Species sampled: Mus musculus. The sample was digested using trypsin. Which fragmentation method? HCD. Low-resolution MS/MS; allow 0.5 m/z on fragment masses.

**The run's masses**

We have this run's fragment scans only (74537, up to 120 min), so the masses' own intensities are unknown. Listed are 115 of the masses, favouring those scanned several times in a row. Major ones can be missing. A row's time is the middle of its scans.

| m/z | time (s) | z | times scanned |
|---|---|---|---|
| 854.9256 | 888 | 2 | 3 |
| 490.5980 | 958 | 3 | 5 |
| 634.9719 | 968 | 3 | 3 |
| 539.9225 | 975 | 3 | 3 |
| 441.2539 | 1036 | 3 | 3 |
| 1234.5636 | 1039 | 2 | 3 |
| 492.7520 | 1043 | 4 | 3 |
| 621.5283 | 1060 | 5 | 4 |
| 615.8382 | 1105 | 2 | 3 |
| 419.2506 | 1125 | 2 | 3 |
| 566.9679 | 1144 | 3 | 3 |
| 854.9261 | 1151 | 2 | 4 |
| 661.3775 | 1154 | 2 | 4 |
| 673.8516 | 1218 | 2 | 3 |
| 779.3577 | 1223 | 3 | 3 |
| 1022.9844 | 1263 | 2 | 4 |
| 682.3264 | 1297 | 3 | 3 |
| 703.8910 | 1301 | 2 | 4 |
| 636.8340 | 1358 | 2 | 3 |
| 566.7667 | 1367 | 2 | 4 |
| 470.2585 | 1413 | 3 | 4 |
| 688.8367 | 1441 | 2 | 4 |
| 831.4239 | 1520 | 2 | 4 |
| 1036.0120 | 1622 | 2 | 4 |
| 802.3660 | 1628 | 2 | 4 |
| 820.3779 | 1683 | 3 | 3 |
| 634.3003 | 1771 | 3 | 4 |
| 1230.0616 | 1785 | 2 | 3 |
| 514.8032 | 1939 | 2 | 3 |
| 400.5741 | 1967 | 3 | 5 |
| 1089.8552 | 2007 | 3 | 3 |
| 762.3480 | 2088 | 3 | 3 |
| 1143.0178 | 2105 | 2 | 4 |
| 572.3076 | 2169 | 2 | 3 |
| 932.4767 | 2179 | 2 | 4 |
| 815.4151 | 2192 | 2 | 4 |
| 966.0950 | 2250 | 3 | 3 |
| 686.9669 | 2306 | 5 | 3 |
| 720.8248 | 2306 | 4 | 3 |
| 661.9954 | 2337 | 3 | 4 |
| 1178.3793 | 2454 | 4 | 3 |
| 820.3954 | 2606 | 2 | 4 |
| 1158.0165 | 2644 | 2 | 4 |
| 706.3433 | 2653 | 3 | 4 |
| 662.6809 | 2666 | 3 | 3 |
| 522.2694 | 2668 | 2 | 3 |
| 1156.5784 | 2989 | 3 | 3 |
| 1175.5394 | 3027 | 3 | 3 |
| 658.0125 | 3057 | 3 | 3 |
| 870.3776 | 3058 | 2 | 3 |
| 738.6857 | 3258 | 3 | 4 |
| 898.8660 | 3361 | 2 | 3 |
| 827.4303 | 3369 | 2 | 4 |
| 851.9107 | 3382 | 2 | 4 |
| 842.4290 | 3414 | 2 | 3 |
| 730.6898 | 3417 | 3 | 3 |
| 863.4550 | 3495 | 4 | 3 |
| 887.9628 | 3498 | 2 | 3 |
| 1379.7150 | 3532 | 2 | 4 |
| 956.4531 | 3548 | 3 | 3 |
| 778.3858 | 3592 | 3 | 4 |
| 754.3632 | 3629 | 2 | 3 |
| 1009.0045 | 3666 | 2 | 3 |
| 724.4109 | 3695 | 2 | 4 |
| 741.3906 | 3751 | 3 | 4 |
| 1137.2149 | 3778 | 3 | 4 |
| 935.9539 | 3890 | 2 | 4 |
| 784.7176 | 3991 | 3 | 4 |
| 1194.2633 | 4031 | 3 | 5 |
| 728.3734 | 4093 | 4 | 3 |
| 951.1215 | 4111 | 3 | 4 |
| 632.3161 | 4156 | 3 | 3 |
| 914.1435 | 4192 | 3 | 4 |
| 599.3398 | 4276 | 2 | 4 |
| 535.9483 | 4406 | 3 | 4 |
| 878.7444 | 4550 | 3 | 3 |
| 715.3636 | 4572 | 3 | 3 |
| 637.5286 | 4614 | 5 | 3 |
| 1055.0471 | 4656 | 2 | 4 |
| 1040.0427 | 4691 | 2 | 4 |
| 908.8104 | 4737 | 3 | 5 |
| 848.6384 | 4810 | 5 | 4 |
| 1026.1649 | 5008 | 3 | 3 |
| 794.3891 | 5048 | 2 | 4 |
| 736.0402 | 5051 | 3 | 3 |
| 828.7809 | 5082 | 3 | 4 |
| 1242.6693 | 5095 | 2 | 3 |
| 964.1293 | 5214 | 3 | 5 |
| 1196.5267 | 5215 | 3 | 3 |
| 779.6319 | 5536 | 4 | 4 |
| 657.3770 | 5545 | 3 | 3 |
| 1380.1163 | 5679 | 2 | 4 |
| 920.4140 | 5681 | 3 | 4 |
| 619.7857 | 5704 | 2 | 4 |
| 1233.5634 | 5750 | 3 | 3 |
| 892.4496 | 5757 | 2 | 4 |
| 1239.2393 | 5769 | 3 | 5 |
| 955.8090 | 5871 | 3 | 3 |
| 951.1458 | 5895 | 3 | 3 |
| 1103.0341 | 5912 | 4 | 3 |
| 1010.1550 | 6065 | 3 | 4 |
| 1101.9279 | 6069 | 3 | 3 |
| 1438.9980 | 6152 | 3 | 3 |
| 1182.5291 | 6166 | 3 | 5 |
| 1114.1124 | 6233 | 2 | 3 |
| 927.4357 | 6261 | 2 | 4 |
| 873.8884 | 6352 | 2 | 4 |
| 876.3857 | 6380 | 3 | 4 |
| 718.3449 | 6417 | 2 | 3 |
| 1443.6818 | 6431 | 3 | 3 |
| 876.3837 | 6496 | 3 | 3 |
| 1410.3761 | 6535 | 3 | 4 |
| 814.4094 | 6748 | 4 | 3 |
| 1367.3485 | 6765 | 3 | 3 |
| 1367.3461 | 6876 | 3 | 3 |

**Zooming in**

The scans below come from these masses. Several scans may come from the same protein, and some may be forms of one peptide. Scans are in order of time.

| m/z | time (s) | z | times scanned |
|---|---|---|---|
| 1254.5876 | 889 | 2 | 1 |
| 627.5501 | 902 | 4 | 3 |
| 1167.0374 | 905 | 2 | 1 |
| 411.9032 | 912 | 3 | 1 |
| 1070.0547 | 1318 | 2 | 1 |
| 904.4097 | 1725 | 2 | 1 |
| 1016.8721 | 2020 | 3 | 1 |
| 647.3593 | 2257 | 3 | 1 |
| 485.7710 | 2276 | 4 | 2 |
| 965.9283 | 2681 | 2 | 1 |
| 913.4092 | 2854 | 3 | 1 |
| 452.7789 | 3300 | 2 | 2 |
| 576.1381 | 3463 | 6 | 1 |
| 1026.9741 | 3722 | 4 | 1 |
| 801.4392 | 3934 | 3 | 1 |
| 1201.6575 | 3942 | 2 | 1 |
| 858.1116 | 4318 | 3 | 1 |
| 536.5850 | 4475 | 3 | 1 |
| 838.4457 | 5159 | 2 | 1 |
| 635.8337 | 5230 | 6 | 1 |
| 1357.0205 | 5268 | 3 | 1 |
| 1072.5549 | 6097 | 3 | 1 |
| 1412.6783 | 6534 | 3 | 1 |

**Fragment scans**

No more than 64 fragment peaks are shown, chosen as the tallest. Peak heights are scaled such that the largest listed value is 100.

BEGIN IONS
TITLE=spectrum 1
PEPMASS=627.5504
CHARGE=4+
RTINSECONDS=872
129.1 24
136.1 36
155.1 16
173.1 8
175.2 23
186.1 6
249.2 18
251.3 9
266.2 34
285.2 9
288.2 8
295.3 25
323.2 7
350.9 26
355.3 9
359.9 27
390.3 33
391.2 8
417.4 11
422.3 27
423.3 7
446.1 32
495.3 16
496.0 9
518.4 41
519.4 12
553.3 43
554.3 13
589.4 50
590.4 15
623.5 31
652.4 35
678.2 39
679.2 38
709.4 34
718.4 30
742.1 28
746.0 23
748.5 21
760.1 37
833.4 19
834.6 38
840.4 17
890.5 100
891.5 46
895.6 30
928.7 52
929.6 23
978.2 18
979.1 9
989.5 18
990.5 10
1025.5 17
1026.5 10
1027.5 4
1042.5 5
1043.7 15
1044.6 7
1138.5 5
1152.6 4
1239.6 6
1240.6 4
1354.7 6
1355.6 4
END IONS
Ion assignments: 890.5 is y8, 928.7 is y17^2, 589.4 is y5, 891.5 is y8 M+1, 553.3 is b5, 518.4 is y4, 678.2 is b13^2 or y12^2, 834.6 is y15^2, 760.1 is b14^2, 136.1 is Y immonium, 652.4 is b6, 709.4 is b7, 266.2 is b2, 390.3 is y3, 895.6 is b17^2, 718.4 is y6, 742.1 is y13^2, 422.3 is b4, 359.9 is y6^2, 295.3 is a3 or y5^2, 175.2 is y1, 833.4 is y7, 978.2 is y18^2, 249.2 is b2-17, 989.5 is y9, 840.4 is b8, 1025.5 is b10, 495.3 is y9^2 or y13^3, 1043.7 is y19^2, 590.4 is y5 M+1, 554.3 is b5 M+1, 519.4 is y4 M+1, 417.4 is y7^2, 1026.5 is b10 M+1, 990.5 is y9 M+1, 285.2 is y2-18, 355.3 is b7^2, 391.2 is y3 M+1, 323.2 is b3, 423.3 is b4 M+1, 1239.6 is y11, 1354.7 is y12, 1152.6 is y10, 1240.6 is y11 M+1
Peptide call: HQGVMVGMGQKDSYVGDEAQSKR
Assignment confidence: firm
From: Actin, cytoplasmic 1 (Actb, P60710) (or a close relative)

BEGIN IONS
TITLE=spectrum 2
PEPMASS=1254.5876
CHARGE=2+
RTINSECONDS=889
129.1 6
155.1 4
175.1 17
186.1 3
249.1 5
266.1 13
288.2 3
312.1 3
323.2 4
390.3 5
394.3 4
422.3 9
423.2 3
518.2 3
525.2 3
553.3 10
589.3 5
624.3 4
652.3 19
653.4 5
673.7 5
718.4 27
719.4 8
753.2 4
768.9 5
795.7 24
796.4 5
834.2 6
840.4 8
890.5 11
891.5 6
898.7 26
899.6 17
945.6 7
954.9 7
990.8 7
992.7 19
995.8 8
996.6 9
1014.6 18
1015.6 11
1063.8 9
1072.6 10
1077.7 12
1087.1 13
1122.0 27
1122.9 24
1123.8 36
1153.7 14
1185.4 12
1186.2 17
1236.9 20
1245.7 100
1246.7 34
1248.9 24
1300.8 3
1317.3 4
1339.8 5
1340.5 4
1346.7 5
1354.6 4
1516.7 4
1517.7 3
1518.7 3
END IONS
Ion assignments: 1122.0 is y21^2, 718.4 is y6, 652.3 is b6, 175.1 is y1, 1153.7 is b11, 266.1 is b2, 1185.4 is y22^2, 890.5 is y8, 553.3 is b5, 422.3 is b4, 719.4 is y6 M+1, 840.4 is b8, 891.5 is y8 M+1, 589.3 is y5, 249.1 is b2-17, 390.3 is y3, 653.4 is b6 M+1, 394.3 is a4, 1354.6 is y12, 624.3 is a6, 323.2 is b3, 1518.7 is b14, 525.2 is a5, 518.2 is y4, 423.2 is b4 M+1
Peptide call: HQGVMVGMGQKDSYVGDEAQSKR via the M+1 peak
Assignment confidence: fair
Competing matches: HQGVMVGMGQ(deam)KDSYVGDEAQSKR, speculative
From: Actin, cytoplasmic 1 (Actb, P60710) (or a close relative), if the peptide is right

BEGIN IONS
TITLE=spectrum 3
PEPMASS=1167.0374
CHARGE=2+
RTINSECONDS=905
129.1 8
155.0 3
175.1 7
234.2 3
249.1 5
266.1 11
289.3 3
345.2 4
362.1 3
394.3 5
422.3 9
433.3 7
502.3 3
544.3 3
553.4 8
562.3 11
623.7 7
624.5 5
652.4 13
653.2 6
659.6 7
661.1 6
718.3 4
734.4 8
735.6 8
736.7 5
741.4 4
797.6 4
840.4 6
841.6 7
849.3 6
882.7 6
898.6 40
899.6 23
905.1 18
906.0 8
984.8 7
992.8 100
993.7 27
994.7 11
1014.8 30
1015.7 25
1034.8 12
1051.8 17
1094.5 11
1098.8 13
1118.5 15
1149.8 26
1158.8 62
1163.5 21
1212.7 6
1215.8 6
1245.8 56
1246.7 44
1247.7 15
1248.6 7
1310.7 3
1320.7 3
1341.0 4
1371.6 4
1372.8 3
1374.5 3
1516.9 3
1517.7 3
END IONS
Ion assignments: 1163.5 is y11-17, 652.4 is b6, 1098.8 is y21^2, 1034.8 is y20^2, 562.3 is y5, 266.1 is b2, 422.3 is b4, 553.4 is b5, 734.4 is y7, 433.3 is y4, 841.6 is y16^2, 840.4 is b8, 653.2 is b6 M+1, 394.3 is a4, 249.1 is b2-17, 345.2 is y3-17, 544.3 is y5-18, 1320.7 is b13-17, 362.1 is y3, 234.2 is y2
Peptide call: HQGVMVGMGQKD(-h2o)SYVGDEAQSK
Assignment confidence: tentative
Competing matches: HQGVMVGMGQKDS(-h2o)YVGDEAQSK, speculative; HQGVMVGMGQKDSYVGD(-h2o)EAQSK, speculative
Localization is not certain.
From: Actin, cytoplasmic 1 (Actb, P60710) (or a close relative)

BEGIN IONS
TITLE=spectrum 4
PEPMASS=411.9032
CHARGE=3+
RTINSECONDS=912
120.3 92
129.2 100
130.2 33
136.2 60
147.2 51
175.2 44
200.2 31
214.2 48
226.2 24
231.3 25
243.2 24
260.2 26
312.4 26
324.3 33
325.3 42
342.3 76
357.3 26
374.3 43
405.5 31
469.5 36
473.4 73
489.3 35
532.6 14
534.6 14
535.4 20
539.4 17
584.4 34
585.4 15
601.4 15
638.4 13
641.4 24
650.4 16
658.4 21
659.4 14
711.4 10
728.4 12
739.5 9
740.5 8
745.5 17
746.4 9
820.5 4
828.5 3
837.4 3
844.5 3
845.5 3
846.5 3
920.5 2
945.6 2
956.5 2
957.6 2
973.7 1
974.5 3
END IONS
Ion assignments: 129.2 is y1-18, 120.3 is F immonium, 342.3 is b3, 473.4 is y4, 147.2 is y1, 374.3 is y3, 325.3 is b3-17, 489.3 is b4, 324.3 is b3-18, 260.2 is y2, 357.3 is y3-17, 226.2 is b2-17, 243.2 is b2, 641.4 is y6-17, 658.4 is y6, 535.4 is b10-18^2, 745.5 is y7, 601.4 is y5, 728.4 is y7-17, 746.4 is y7 M+1, 974.5 is b9, 957.6 is b9-17
Peptide call: KNVFSGQVNIK
Assignment confidence: firm
From: Anillin (Anln, Q8K298)

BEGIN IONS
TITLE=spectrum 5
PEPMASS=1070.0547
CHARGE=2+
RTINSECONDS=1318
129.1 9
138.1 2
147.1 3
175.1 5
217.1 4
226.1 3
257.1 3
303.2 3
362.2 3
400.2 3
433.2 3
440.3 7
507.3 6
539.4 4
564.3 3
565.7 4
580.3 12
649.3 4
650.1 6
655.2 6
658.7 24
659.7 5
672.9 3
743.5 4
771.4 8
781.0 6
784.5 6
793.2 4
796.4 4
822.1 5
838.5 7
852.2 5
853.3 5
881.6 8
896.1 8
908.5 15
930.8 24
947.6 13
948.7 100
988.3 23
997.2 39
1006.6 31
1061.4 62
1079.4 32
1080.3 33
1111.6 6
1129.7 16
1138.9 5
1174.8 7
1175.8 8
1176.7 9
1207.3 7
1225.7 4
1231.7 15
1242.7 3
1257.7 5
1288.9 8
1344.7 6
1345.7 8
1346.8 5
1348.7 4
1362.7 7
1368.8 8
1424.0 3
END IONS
Ion assignments: 948.7 is y20^2, 1061.4 is p-18^2, 997.2 is b21^2 or y21-18^2, 988.3 is b21-18^2, 908.5 is b9, 1231.7 is y13, 129.1 is y1-18, 1368.8 is y14, 1288.9 is b13, 1175.8 is b12, 771.4 is b8, 1174.8 is y12, 507.3 is y5, 539.4 is y11^2, 743.5 is a8, 226.1 is b2-18, 400.2 is a4, 147.1 is y1
Peptide call: KDPSSNAAHGPLLSASVSSSVK
Assignment confidence: good
From: Anillin (Anln, Q8K298)

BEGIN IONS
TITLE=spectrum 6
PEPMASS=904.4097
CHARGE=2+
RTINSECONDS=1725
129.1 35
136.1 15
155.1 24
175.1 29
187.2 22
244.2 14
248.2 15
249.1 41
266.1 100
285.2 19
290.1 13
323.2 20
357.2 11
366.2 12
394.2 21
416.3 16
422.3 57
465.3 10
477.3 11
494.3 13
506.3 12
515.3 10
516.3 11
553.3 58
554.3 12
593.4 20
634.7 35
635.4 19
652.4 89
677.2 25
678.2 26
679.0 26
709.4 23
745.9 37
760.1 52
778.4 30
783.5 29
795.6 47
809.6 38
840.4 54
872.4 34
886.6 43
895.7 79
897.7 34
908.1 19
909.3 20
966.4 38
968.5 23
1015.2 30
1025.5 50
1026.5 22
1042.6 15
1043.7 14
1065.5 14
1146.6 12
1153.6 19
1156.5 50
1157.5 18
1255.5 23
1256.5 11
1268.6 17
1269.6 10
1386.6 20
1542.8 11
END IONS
Relative to scan 1, this peptide measures about 699.37 Da lighter. Recurring here: scan 1's b3, b4, b5, b6, b7, b8, b10 and b14^2. Moved by the same mass: that scan's y9 to 290.1 (y3 here).
Ion assignments: 266.1 is b2, 652.4 is b6, 895.7 is p-18^2, 553.3 is b5, 422.3 is b4, 840.4 is b8, 760.1 is b14^2, 1025.5 is b10, 1156.5 is y11, 249.1 is b2-17, 809.6 is b15^2, 783.5 is y7, 709.4 is b7, 1255.5 is y12, 968.5 is y9, 1026.5 is b10 M+1, 394.2 is a4, 1386.6 is y13, 323.2 is b3, 635.4 is b6-17, 1153.6 is b11, 1157.5 is y11 M+1, 1268.6 is b12, 248.2 is b2-18, 136.1 is Y immonium, 290.1 is y3, 554.3 is b5 M+1, 1256.5 is y12 M+1, 1542.8 is y15, 1269.6 is b12 M+1
Peptide call: HQGVMVGMGQKDSYVGD
Assignment confidence: firm
From: Actin, cytoplasmic 1 (Actb, P60710) (or a close relative)

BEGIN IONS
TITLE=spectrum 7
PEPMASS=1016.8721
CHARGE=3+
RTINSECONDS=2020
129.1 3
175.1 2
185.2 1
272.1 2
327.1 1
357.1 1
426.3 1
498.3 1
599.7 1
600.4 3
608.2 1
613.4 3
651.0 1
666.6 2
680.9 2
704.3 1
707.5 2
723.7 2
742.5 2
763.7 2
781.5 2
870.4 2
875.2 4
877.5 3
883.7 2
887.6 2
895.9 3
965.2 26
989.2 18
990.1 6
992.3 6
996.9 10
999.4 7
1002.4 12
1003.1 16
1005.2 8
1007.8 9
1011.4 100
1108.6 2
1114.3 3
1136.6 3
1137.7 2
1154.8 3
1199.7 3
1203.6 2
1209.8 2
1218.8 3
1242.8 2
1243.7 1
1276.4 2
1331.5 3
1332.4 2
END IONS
Ion assignments: 989.2 is b18^2, 1003.1 is y18-18^2, 875.2 is b16^2, 1218.8 is y22^2, 613.4 is b5, 175.1 is y1, 272.1 is y2
Peptide call: KNVRDEAGRPVQTPAEIDEGFPLTRPR
Assignment confidence: good
From: LOC72520 protein (LOC72520, Q811J2)

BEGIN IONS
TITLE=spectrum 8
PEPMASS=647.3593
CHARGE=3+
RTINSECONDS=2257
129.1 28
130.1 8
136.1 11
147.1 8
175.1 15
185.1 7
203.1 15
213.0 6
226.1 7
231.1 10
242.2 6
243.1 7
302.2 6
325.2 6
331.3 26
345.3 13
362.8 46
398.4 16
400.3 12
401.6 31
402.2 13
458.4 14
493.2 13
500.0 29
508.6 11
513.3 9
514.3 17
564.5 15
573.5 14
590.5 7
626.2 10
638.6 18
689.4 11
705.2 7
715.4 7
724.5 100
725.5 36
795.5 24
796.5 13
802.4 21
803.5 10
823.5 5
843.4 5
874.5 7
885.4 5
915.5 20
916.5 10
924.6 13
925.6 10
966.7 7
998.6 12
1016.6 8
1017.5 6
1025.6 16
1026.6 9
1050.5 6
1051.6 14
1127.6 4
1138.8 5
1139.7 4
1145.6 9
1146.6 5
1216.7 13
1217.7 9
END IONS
Ion assignments: 724.5 is y6, 362.8 is y6^2, 725.5 is y6 M+1, 401.6 is b7^2, 500.0 is b9-18^2, 795.5 is y7, 802.4 is b7, 915.5 is b8, 514.3 is y4, 398.4 is y7^2, 1025.6 is y9, 175.1 is y1, 564.5 is b10-18^2, 573.5 is b10^2, 458.4 is b8^2, 493.2 is b4, 1216.7 is b11, 345.3 is b6^2, 796.5 is y7 M+1, 924.6 is y8, 998.6 is b9-18, 400.3 is y3, 689.4 is b6, 803.5 is b7 M+1, 916.5 is b8 M+1, 1145.6 is b10, 513.3 is y9^2, 1026.6 is y9 M+1, 1217.7 is b11 M+1, 1016.6 is b9, 874.5 is b16-18^2, 715.4 is y13-18^2, 590.5 is b5, 1017.5 is b9 M+1, 1146.6 is b10 M+1, 1138.8 is y10, 1127.6 is b10-18, 1139.7 is y10 M+1
Peptide call: PEEHPVLLTEAPLNPKR
Assignment confidence: firm
From: a variant or close relative of Actin, cytoplasmic 1 (Actb, P60710)

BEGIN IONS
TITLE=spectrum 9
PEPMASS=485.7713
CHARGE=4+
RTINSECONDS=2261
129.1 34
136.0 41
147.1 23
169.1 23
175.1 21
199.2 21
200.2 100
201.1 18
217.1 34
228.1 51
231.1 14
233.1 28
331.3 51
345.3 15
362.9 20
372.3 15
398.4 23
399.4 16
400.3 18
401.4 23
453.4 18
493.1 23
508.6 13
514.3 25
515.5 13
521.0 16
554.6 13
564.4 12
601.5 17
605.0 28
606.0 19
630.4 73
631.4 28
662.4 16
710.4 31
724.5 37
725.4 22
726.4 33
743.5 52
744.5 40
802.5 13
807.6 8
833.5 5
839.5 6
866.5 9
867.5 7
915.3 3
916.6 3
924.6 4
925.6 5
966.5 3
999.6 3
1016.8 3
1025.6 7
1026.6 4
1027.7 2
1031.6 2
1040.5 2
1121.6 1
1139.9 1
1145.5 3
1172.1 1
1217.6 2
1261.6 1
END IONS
Same neutral mass as scan 8, at another charge and at about the same time. Recurring here: that scan's y1, y3, y4, y6, y6^2, y7^2, y8 and y9.
Ion assignments: 724.5 is y6, 514.3 is y4, 493.1 is b4, 398.4 is y7^2, 725.4 is y6 M+1, 199.2 is a2, 175.1 is y1, 362.9 is y6^2, 400.3 is y3, 345.3 is b6^2, 802.5 is b7, 564.4 is b10-18^2, 1025.6 is y9, 924.6 is y8, 1026.6 is y9 M+1, 1016.8 is b9, 915.3 is b8, 1145.5 is b10
Peptide call: PEEHPVLLTEAPLNPKR
Assignment confidence: firm
From: a variant or close relative of Actin, cytoplasmic 1 (Actb, P60710)

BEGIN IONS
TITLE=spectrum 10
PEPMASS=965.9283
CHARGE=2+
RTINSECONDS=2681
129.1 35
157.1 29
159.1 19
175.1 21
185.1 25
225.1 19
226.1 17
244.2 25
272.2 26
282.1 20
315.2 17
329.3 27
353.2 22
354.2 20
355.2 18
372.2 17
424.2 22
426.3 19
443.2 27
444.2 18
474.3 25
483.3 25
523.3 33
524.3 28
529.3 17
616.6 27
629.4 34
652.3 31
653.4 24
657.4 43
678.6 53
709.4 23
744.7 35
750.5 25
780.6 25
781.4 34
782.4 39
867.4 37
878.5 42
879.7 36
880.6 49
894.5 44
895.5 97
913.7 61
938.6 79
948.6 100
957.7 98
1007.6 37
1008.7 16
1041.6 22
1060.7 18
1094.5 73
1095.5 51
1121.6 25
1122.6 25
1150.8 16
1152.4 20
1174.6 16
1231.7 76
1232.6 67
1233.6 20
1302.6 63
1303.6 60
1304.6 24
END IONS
Ion assignments: 1231.7 is y11, 1094.5 is y10, 1232.6 is y11 M+1, 1302.6 is y12, 1303.6 is y12 M+1, 1095.5 is y10 M+1, 878.5 is y8, 1007.6 is y9, 629.4 is b6, 616.6 is y11^2, 443.2 is b5, 272.2 is y2, 780.6 is y14^2, 474.3 is y4, 244.2 is b3, 175.1 is y1, 159.1 is W immonium, 426.3 is b5-17, 372.2 is b4, 1008.7 is y9 M+1
Peptide call: GDAQAWAHSEFGAEAMPR
Assignment confidence: firm
From: G-protein coupled receptor-associated sorting protein 2 (Gprasp2, Q8BUY8)

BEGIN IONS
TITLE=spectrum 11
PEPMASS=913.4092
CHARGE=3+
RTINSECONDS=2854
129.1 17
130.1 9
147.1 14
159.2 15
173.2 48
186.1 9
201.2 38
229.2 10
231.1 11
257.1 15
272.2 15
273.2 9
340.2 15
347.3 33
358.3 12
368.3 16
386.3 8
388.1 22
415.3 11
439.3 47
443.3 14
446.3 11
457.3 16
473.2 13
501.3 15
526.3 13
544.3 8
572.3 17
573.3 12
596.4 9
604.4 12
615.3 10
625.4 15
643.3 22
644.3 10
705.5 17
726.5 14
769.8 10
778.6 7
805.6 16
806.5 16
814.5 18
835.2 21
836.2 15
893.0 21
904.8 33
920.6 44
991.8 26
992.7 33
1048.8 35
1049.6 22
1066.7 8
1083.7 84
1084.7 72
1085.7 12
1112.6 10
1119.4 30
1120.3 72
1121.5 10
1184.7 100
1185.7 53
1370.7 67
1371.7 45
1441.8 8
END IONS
Ion assignments: 1083.7 is b22^2, 1048.8 is y21^2, 1119.4 is y23^2, 991.8 is y20^2, 388.1 is b3, 643.3 is b6, 893.0 is y18^2, 572.3 is b5, 272.2 is y2, 625.4 is b6-18, 501.3 is b4, 473.2 is a4, 604.4 is y12^2, 615.3 is a6, 644.3 is b6 M+1, 778.6 is y16^2
Peptide call: (ac)-DDDIAALVVDNGSGM(ox)CKAGFAGDDAPR
Assignment confidence: firm
From: Actin, cytoplasmic 1 (Actb, P60710)

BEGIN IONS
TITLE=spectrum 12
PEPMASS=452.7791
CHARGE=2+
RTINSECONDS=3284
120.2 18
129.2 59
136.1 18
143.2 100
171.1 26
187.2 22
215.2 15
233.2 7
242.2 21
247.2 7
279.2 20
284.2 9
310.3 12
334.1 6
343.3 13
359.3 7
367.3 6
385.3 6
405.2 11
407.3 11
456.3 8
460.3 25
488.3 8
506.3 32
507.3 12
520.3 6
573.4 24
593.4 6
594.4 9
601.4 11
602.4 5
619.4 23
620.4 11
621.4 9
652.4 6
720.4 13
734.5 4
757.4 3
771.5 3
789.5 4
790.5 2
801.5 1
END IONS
Ion assignments: 143.2 is a2, 171.1 is b2, 279.2 is y2, 136.1 is Y immonium, 407.3 is y3, 621.4 is y5, 284.2 is b3, 367.3 is b4-18, 520.3 is y4, 385.3 is b4, 734.5 is y6, 789.5 is b7, 771.5 is b7-18, 790.5 is b7 M+1
Peptide call: GILTLKYP
Assignment confidence: firm
From: Actin, cytoplasmic 1 (Actb, P60710) (or a close relative)

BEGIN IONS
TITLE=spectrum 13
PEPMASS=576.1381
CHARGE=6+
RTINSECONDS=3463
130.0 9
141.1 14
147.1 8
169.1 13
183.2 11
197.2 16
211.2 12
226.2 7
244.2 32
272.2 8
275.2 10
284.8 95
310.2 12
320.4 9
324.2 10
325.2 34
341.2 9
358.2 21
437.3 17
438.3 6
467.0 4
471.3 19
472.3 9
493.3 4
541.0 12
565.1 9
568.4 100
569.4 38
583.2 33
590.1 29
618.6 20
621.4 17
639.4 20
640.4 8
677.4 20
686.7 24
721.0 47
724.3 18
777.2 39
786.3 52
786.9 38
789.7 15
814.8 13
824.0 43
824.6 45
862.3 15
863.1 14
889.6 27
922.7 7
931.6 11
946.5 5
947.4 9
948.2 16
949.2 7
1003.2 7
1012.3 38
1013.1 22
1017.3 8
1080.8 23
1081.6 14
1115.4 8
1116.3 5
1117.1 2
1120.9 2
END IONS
Ion assignments: 568.4 is y5, 284.8 is y5^2, 786.3 is b19^3, 721.0 is b17^3, 824.0 is b20^3, 1012.3 is b16^2, 569.4 is y5 M+1, 244.2 is y2, 1080.8 is b17^2, 358.2 is y3, 639.4 is y6, 471.3 is y4, 437.3 is b3, 621.4 is y6-18, 320.4 is y6^2, 947.4 is b15^2, 341.2 is y3-17, 272.2 is a2, 640.4 is y6 M+1, 147.1 is y1, 226.2 is y2-18, 1003.2 is b16-18^2, 438.3 is b3 M+1, 493.3 is b7^2
Peptide call: IWHHTFYNELRVAPEEHPVLLTEAPLNPK via the M+1 peak
Assignment confidence: fair
Competing matches: IWHHTFYN(deam)ELRVAPEEHPVLLTEAPLNPK, speculative
From: Actin, cytoplasmic 1 (Actb, P60710) (or a close relative)

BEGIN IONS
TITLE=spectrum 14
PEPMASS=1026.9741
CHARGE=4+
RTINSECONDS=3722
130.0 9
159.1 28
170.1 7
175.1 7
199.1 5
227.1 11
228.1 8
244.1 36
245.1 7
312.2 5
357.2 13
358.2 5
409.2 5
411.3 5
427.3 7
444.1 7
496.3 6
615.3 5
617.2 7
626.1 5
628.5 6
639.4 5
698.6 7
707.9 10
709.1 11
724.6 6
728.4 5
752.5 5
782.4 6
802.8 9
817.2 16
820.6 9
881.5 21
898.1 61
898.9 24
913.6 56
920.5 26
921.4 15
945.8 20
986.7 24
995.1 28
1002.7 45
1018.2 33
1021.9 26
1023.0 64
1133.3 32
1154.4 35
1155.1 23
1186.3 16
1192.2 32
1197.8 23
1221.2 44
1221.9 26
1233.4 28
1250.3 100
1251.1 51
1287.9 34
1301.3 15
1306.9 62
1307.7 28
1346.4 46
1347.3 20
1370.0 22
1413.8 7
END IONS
Ion assignments: 1250.3 is y34^3, 1306.9 is y36^3, 898.1 is y24^3, 1346.4 is y24^2, 1002.7 is y18^2 or y9, 1221.2 is y33^3, 244.1 is b2, 1154.4 is y31^3, 1287.9 is y35^3, 1192.2 is y32^3, 1133.3 is y20^2, 1233.4 is y22^2, 159.1 is W immonium, 920.5 is b17^2, 1197.8 is y21^2, 881.5 is y16^2, 945.8 is y17^2 or y8, 817.2 is y15^2, 357.2 is b3, 709.1 is y13^2, 820.6 is b15^2, 1413.8 is b13, 175.1 is y1
Peptide call: WGLSSLSQNHSSEPEAENFNQESEGRNSGPWLSSSLR via the M+1 peak
Assignment confidence: fair
From: E3 ubiquitin-protein ligase MARCHF7 (Marchf7, Q9WV66), if the peptide is right

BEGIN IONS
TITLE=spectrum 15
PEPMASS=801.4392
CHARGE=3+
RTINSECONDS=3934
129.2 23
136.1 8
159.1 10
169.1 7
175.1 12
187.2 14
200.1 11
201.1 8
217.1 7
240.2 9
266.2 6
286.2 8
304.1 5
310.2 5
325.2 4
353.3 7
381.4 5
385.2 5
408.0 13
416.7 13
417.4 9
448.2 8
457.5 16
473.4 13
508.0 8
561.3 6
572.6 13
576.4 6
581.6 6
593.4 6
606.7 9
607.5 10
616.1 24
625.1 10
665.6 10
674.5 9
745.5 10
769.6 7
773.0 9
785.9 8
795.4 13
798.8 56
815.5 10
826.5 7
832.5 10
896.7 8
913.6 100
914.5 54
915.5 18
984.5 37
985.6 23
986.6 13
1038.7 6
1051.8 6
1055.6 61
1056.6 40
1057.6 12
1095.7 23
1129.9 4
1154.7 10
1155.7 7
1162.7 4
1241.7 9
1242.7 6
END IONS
Ion assignments: 913.6 is y9, 1055.6 is y11, 914.5 is y9 M+1, 1056.6 is y11 M+1, 984.5 is y10, 616.1 is b13-18^2, 985.6 is y10 M+1, 457.5 is y9^2, 416.7 is b9^2, 473.4 is b10^2, 572.6 is b12-18^2, 175.1 is y1, 200.1 is b2, 1154.7 is y12, 815.5 is b9-17, 832.5 is b9, 625.1 is b13^2, 745.5 is y7, 665.6 is b14-18^2, 1241.7 is y13, 674.5 is b14^2 or y6, 785.9 is y16^2, 448.2 is y4, 1155.7 is y12 M+1, 561.3 is y5, 581.6 is b12^2, 1242.7 is y13 M+1, 593.4 is b6, 576.4 is b6-17, 310.2 is b3-18, 381.4 is b8^2
Peptide call: QAKPPAPAAISESVAAPAALLSADR
Assignment confidence: firm
From: Anillin (Anln, Q8K298)

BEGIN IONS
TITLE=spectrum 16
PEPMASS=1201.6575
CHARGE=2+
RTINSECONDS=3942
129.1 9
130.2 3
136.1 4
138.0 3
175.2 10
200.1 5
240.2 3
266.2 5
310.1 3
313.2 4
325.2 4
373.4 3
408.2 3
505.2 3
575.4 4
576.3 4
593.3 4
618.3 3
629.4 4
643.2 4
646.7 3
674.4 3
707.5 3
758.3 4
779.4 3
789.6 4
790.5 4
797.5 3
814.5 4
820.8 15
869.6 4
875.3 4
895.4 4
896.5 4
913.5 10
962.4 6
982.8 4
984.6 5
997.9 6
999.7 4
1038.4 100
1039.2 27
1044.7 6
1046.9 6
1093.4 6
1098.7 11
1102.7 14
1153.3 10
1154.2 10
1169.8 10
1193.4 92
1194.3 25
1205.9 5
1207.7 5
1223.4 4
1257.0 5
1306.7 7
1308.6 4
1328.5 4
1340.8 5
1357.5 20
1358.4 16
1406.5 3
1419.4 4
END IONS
The same neutral mass as scan 15, in a different charge state and at about the same time. The peaks in common include that scan's b2, b6, y1, y9 and y10.
Ion assignments: 1038.4 is y22^2, 175.2 is y1, 913.5 is y9, 984.6 is y10, 200.1 is b2, 814.5 is b9-18, 593.3 is b6, 576.3 is b6-17, 575.4 is b6-18, 674.4 is y6, 310.1 is b3-18, 408.2 is b4-17, 505.2 is b5-17
Peptide call: QAKPPAPAAISESVAAPAALLSADR
Assignment confidence: good
From: Anillin (Anln, Q8K298)

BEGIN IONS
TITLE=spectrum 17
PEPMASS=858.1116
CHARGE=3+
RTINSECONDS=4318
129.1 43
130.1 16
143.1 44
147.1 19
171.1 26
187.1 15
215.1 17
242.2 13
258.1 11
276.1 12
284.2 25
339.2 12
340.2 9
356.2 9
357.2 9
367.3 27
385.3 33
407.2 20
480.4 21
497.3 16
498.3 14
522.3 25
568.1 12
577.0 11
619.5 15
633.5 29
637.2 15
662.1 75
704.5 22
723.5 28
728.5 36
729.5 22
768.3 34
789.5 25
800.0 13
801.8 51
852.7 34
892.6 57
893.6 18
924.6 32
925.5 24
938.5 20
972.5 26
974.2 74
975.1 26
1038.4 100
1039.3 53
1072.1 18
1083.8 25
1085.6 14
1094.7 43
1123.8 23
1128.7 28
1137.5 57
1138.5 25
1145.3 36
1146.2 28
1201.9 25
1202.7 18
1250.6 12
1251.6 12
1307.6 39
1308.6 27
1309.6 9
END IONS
Relative to scan 12, this peptide measures about 1667.77 Da heavier. The peaks in common include scan 12's b2, b3, b4 and b7.
Ion assignments: 1038.4 is y8, 662.1 is b12^2, 974.2 is y16^2, 1137.5 is y9, 892.6 is y15^2, 1039.3 is y8 M+1, 801.8 is y20^3, 143.1 is a2, 1094.7 is y18^2, 129.1 is y1-18, 1307.6 is y11, 1145.3 is y19^2, 768.3 is b14^2, 385.3 is b4, 633.5 is b11^2, 1128.7 is b10, 367.3 is b4-18, 1308.6 is y11 M+1, 171.1 is b2, 1138.5 is y9 M+1, 1083.8 is b19^2, 284.2 is b3, 789.5 is b7, 522.3 is y4, 1201.9 is y20^2, 480.4 is b5-18, 407.2 is y3, 147.1 is y1, 637.2 is y5, 1085.6 is y18-18^2, 1250.6 is y10, 276.1 is y2, 258.1 is y2-18
Peptide call: GILTLKYPIEHGIVTNWDDMEK
Assignment confidence: firm
From: Actin, cytoplasmic 1 (Actb, P60710) (or a close relative)

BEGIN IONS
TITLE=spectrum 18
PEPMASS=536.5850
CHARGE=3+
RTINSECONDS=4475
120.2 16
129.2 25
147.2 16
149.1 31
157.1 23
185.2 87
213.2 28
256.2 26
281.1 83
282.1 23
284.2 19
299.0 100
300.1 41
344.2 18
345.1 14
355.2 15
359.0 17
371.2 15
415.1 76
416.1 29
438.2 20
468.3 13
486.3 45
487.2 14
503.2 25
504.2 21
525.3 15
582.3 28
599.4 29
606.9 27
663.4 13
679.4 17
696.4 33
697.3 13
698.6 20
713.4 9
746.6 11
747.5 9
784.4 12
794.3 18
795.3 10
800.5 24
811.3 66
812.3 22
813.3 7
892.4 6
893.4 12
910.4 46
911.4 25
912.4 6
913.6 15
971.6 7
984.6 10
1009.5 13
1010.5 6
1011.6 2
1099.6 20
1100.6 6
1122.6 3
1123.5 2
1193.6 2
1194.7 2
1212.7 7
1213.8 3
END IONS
Ion assignments: 415.1 is b4, 811.3 is y8, 910.4 is y9, 486.3 is b5, 696.4 is y7, 599.4 is b6, 416.1 is b4 M+1, 213.2 is b2-18, 582.3 is y6, 911.4 is y9 M+1, 129.2 is y1-18, 812.3 is y8 M+1, 438.2 is y4, 344.2 is b3, 794.3 is y8-17, 147.2 is y1, 525.3 is y5, 487.2 is b5 M+1, 1009.5 is y10, 697.3 is y7 M+1, 468.3 is b5-18, 893.4 is y9-17, 795.3 is y8-17 M+1, 1010.5 is y10 M+1, 892.4 is y9-18, 1122.6 is y11, 1123.5 is y11 M+1, 1193.6 is y12
Peptide call: DDIAALVVDNGSGMCK
Assignment confidence: firm
From: Actin, cytoplasmic 1 (Actb, P60710)

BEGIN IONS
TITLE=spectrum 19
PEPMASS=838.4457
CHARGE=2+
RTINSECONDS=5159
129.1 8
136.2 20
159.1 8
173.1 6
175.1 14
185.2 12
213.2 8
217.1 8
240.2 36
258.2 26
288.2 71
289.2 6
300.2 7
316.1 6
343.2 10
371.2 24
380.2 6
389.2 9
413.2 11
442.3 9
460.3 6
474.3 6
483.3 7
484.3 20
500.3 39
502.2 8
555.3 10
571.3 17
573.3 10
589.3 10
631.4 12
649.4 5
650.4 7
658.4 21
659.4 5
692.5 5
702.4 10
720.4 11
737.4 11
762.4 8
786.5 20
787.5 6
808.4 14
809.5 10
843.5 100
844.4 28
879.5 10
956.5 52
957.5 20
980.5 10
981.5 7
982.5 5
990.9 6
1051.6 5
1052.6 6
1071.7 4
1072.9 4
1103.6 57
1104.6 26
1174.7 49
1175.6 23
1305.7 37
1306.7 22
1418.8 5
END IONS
Ion assignments: 843.5 is y8, 288.2 is y2, 1103.6 is y10, 956.5 is y9, 1174.7 is y11, 500.3 is y4, 1305.7 is y12, 240.2 is b3-18, 844.4 is y8 M+1, 258.2 is b3, 1104.6 is y10 M+1, 371.2 is b4, 1175.6 is y11 M+1, 1306.7 is y12 M+1, 658.4 is y6, 786.5 is y7, 484.3 is b5-18, 957.5 is y9 M+1, 571.3 is y5, 175.1 is y1, 720.4 is b7, 413.2 is y8-18^2, 343.2 is a4, 573.3 is b6, 702.4 is b7-18, 555.3 is b6-18, 502.2 is b5, 159.1 is b2, 483.3 is y4-17, 474.3 is a5, 787.5 is y7 M+1, 692.5 is a7, 659.4 is y6 M+1, 1418.8 is y13
Peptide call: ASVIMAFIGQSAPDIR
Assignment confidence: firm
From: LOC72520 protein (LOC72520, Q811J2)

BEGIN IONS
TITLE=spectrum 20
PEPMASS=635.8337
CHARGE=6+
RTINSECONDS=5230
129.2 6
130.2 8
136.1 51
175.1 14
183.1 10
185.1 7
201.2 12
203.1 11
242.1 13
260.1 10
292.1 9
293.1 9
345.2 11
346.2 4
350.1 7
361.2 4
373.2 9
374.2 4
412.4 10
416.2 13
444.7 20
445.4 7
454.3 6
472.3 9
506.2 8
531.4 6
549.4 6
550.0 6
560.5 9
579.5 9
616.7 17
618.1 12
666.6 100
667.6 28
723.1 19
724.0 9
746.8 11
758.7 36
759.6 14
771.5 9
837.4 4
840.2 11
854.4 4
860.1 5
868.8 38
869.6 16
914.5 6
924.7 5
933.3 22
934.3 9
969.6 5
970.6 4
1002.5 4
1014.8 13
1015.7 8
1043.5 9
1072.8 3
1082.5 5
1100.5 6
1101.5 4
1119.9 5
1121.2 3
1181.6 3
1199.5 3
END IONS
Ion assignments: 666.6 is y12^2, 136.1 is Y immonium, 868.8 is y16^2, 758.7 is y14^2, 933.3 is y17^2, 723.1 is y13^2, 175.1 is y1, 416.2 is y4, 242.1 is b3-18, 1014.8 is y18^2, 618.1 is y11^2 or b13^2, 203.1 is b2, 840.2 is y15^2, 345.2 is a4, 260.1 is b3, 373.2 is b4, 472.3 is b5, 185.1 is b2-18, 454.3 is b5-18, 531.4 is y5, 549.4 is y10^2, 1119.9 is y20^2
Peptide call: TTGIVMDSGDGVTHTVPIYEGYALPHAILRLDLAGR via the M+1 peak
Assignment confidence: good
From: Actin, cytoplasmic 1 (Actb, P60710) (or a close relative)

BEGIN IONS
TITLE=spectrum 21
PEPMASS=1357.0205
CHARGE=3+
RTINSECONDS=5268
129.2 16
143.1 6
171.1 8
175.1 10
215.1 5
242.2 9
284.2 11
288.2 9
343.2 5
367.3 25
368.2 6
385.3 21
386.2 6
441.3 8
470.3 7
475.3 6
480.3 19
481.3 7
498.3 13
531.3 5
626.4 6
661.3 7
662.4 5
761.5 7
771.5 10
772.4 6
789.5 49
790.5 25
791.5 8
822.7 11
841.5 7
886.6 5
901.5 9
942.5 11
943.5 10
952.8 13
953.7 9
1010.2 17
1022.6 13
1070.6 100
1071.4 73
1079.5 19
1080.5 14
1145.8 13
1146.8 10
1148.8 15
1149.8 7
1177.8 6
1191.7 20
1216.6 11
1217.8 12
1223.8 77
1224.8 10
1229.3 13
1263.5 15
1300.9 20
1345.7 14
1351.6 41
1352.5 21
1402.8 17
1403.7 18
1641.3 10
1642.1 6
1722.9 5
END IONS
Against scan 17, the neutral mass is about 1496.73 Da heavier. Recurring here: scan 17's b2, b3, b4 and b7.
Ion assignments: 789.5 is b7, 790.5 is b7 M+1, 367.3 is b4-18, 385.3 is b4, 1191.7 is y28^3, 1079.5 is y8, 480.3 is b5-18, 1402.8 is y10 or y22^2, 1010.2 is y15^2, 1148.8 is y27^3 or b20^2, 1080.5 is y8 M+1, 1229.3 is y29^3, 952.8 is y14^2, 498.3 is b5, 1217.8 is y18^2, 822.7 is y12^2, 942.5 is y7, 284.2 is b3, 1216.6 is y9, 175.1 is y1, 771.5 is b7-18, 288.2 is y2, 171.1 is b2, 481.3 is b5-18 M+1, 841.5 is y6, 470.3 is a5, 761.5 is a7, 368.2 is b4-18 M+1, 772.4 is b7-18 M+1, 386.2 is b4 M+1, 626.4 is b6, 143.1 is a2, 886.6 is b8, 531.3 is y4
Peptide call: GILTLKYPIEHGIVTNWDDMEKIWHHTFYNELR
Assignment confidence: firm
From: Actin, cytoplasmic 1 (Actb, P60710) (or a close relative)

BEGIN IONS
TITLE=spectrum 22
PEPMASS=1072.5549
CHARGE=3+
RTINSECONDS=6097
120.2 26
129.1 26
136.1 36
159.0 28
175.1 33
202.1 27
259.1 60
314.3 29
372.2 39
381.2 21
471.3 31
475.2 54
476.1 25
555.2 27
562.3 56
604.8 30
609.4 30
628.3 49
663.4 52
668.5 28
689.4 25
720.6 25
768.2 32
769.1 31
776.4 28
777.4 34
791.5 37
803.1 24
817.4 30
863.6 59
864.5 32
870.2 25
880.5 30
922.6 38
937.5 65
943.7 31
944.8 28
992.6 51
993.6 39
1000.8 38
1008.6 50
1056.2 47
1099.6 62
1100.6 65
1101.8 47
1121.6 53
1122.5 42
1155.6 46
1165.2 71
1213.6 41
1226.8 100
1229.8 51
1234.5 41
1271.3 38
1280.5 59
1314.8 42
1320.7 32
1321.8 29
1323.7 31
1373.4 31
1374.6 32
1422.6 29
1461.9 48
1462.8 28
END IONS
Ion assignments: 259.1 is b3, 1280.5 is y24^2, 863.6 is y9, 562.3 is y6, 475.2 is y5, 1121.6 is y11, 663.4 is y7, 992.6 is y10, 1229.8 is y23^2, 1122.5 is y11 M+1, 1234.5 is y12, 993.6 is y10 M+1, 372.2 is b4, 777.4 is b15^2, 175.1 is y1, 864.5 is y9 M+1, 471.3 is b5, 1373.4 is y26^2, 1422.6 is y27^2 or b14-18, 776.4 is y8, 668.5 is b13-18^2, 202.1 is b2
Peptide call: NSGLVSVTPRENVSLLAEDLEESLTSSVGGR
Assignment confidence: firm
From: Nuclear pore complex protein Nup133 (Nup133, Q8R0G9)

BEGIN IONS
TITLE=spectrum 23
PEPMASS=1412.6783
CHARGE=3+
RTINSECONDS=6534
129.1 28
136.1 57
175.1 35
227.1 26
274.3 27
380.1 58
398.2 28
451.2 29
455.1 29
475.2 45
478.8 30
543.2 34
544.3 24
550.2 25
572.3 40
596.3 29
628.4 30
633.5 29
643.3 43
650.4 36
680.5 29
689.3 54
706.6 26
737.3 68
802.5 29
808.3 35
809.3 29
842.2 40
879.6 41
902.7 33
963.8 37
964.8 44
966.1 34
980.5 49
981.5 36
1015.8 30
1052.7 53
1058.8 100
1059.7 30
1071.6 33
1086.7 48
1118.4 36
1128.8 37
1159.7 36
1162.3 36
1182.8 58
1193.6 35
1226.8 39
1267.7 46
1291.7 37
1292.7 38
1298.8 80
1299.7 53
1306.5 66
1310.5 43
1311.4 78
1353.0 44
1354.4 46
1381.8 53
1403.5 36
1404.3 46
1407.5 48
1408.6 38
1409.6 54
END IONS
Ion assignments: 1298.8 is y12, 1311.4 is y25^2 or b11, 380.1 is b3, 136.1 is Y immonium, 689.3 is y6, 1299.7 is y12 M+1, 1086.7 is y10, 475.2 is y4, 175.1 is y1, 802.5 is y7, 451.2 is y8^2 or a4, 706.6 is y13^2, 550.2 is b5
Peptide call: LCYVALDFEQEMATAASSSSLEKGYELPDGQVITIGNER via the M+1 peak
Assignment confidence: good
From: a variant or close relative of Actin, cytoplasmic 1 (Actb, P60710)

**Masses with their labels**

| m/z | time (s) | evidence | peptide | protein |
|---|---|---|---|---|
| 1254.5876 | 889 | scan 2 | HQGVMVGMGQKDSYVGDEAQSKR via the M+1 peak (uncertain) | Actb (or a close relative), if the peptide is right |
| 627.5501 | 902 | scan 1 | HQGVMVGMGQKDSYVGDEAQSKR | Actb (or a close relative) |
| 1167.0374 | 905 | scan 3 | HQGVMVGMGQKD(-h2o)SYVGDEAQSK (site uncertain) | Actb (or a close relative) |
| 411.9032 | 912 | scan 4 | KNVFSGQVNIK | Anln |
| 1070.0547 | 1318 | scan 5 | KDPSSNAAHGPLLSASVSSSVK | Anln |
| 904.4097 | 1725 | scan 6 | HQGVMVGMGQKDSYVGD | Actb (or a close relative) |
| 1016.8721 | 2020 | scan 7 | KNVRDEAGRPVQTPAEIDEGFPLTRPR | LOC72520 protein (Q811J2) |
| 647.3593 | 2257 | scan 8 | PEEHPVLLTEAPLNPKR | a variant or close relative of Actb |
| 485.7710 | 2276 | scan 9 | PEEHPVLLTEAPLNPKR | a variant or close relative of Actb |
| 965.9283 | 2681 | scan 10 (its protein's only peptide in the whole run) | GDAQAWAHSEFGAEAMPR | Gprasp2 (rests on one peptide) |
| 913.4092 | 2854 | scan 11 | (ac)-DDDIAALVVDNGSGM(ox)CKAGFAGDDAPR | Actb |
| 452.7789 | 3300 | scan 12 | GILTLKYP | Actb (or a close relative) |
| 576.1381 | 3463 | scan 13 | IWHHTFYNELRVAPEEHPVLLTEAPLNPK via the M+1 peak (modification uncertain) | Actb (or a close relative) |
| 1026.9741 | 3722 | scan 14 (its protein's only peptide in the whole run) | WGLSSLSQNHSSEPEAENFNQESEGRNSGPWLSSSLR via the M+1 peak (uncertain) | Marchf7, if the peptide is right (rests on one peptide) |
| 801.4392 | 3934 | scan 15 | QAKPPAPAAISESVAAPAALLSADR | Anln |
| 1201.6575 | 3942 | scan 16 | QAKPPAPAAISESVAAPAALLSADR | Anln |
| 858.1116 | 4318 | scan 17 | GILTLKYPIEHGIVTNWDDMEK | Actb (or a close relative) |
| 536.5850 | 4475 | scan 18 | DDIAALVVDNGSGMCK | Actb |
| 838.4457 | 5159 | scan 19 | ASVIMAFIGQSAPDIR | LOC72520 protein (Q811J2) |
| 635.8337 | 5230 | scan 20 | TTGIVMDSGDGVTHTVPIYEGYALPHAILRLDLAGR via the M+1 peak | Actb (or a close relative) |
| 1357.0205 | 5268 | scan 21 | GILTLKYPIEHGIVTNWDDMEKIWHHTFYNELR | Actb (or a close relative) |
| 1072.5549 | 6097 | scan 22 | NSGLVSVTPRENVSLLAEDLEESLTSSVGGR | Nup133 |
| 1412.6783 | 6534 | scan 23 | LCYVALDFEQEMATAASSSSLEKGYELPDGQVITIGNER via the M+1 peak | a variant or close relative of Actb |

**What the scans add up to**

- Scans 1, 3, 6, 8, 9, 11, 12, 13, 17, 18, 20, 21 and 23: 12 peptides of Actin, cytoplasmic 1 (Actb, P60710) or of its close relatives. Scan 2 may belong here too.
- Scans 4, 5, 15 and 16: 3 peptides of Anillin (Anln, Q8K298). These scans cover residues 103-127, 269-290 and 702-712 of its 1121 residues.
- Scans 7 and 19: 2 peptides of LOC72520 protein (LOC72520, Q811J2). These scans cover residues 340-366 and 439-454 of its 496 residues.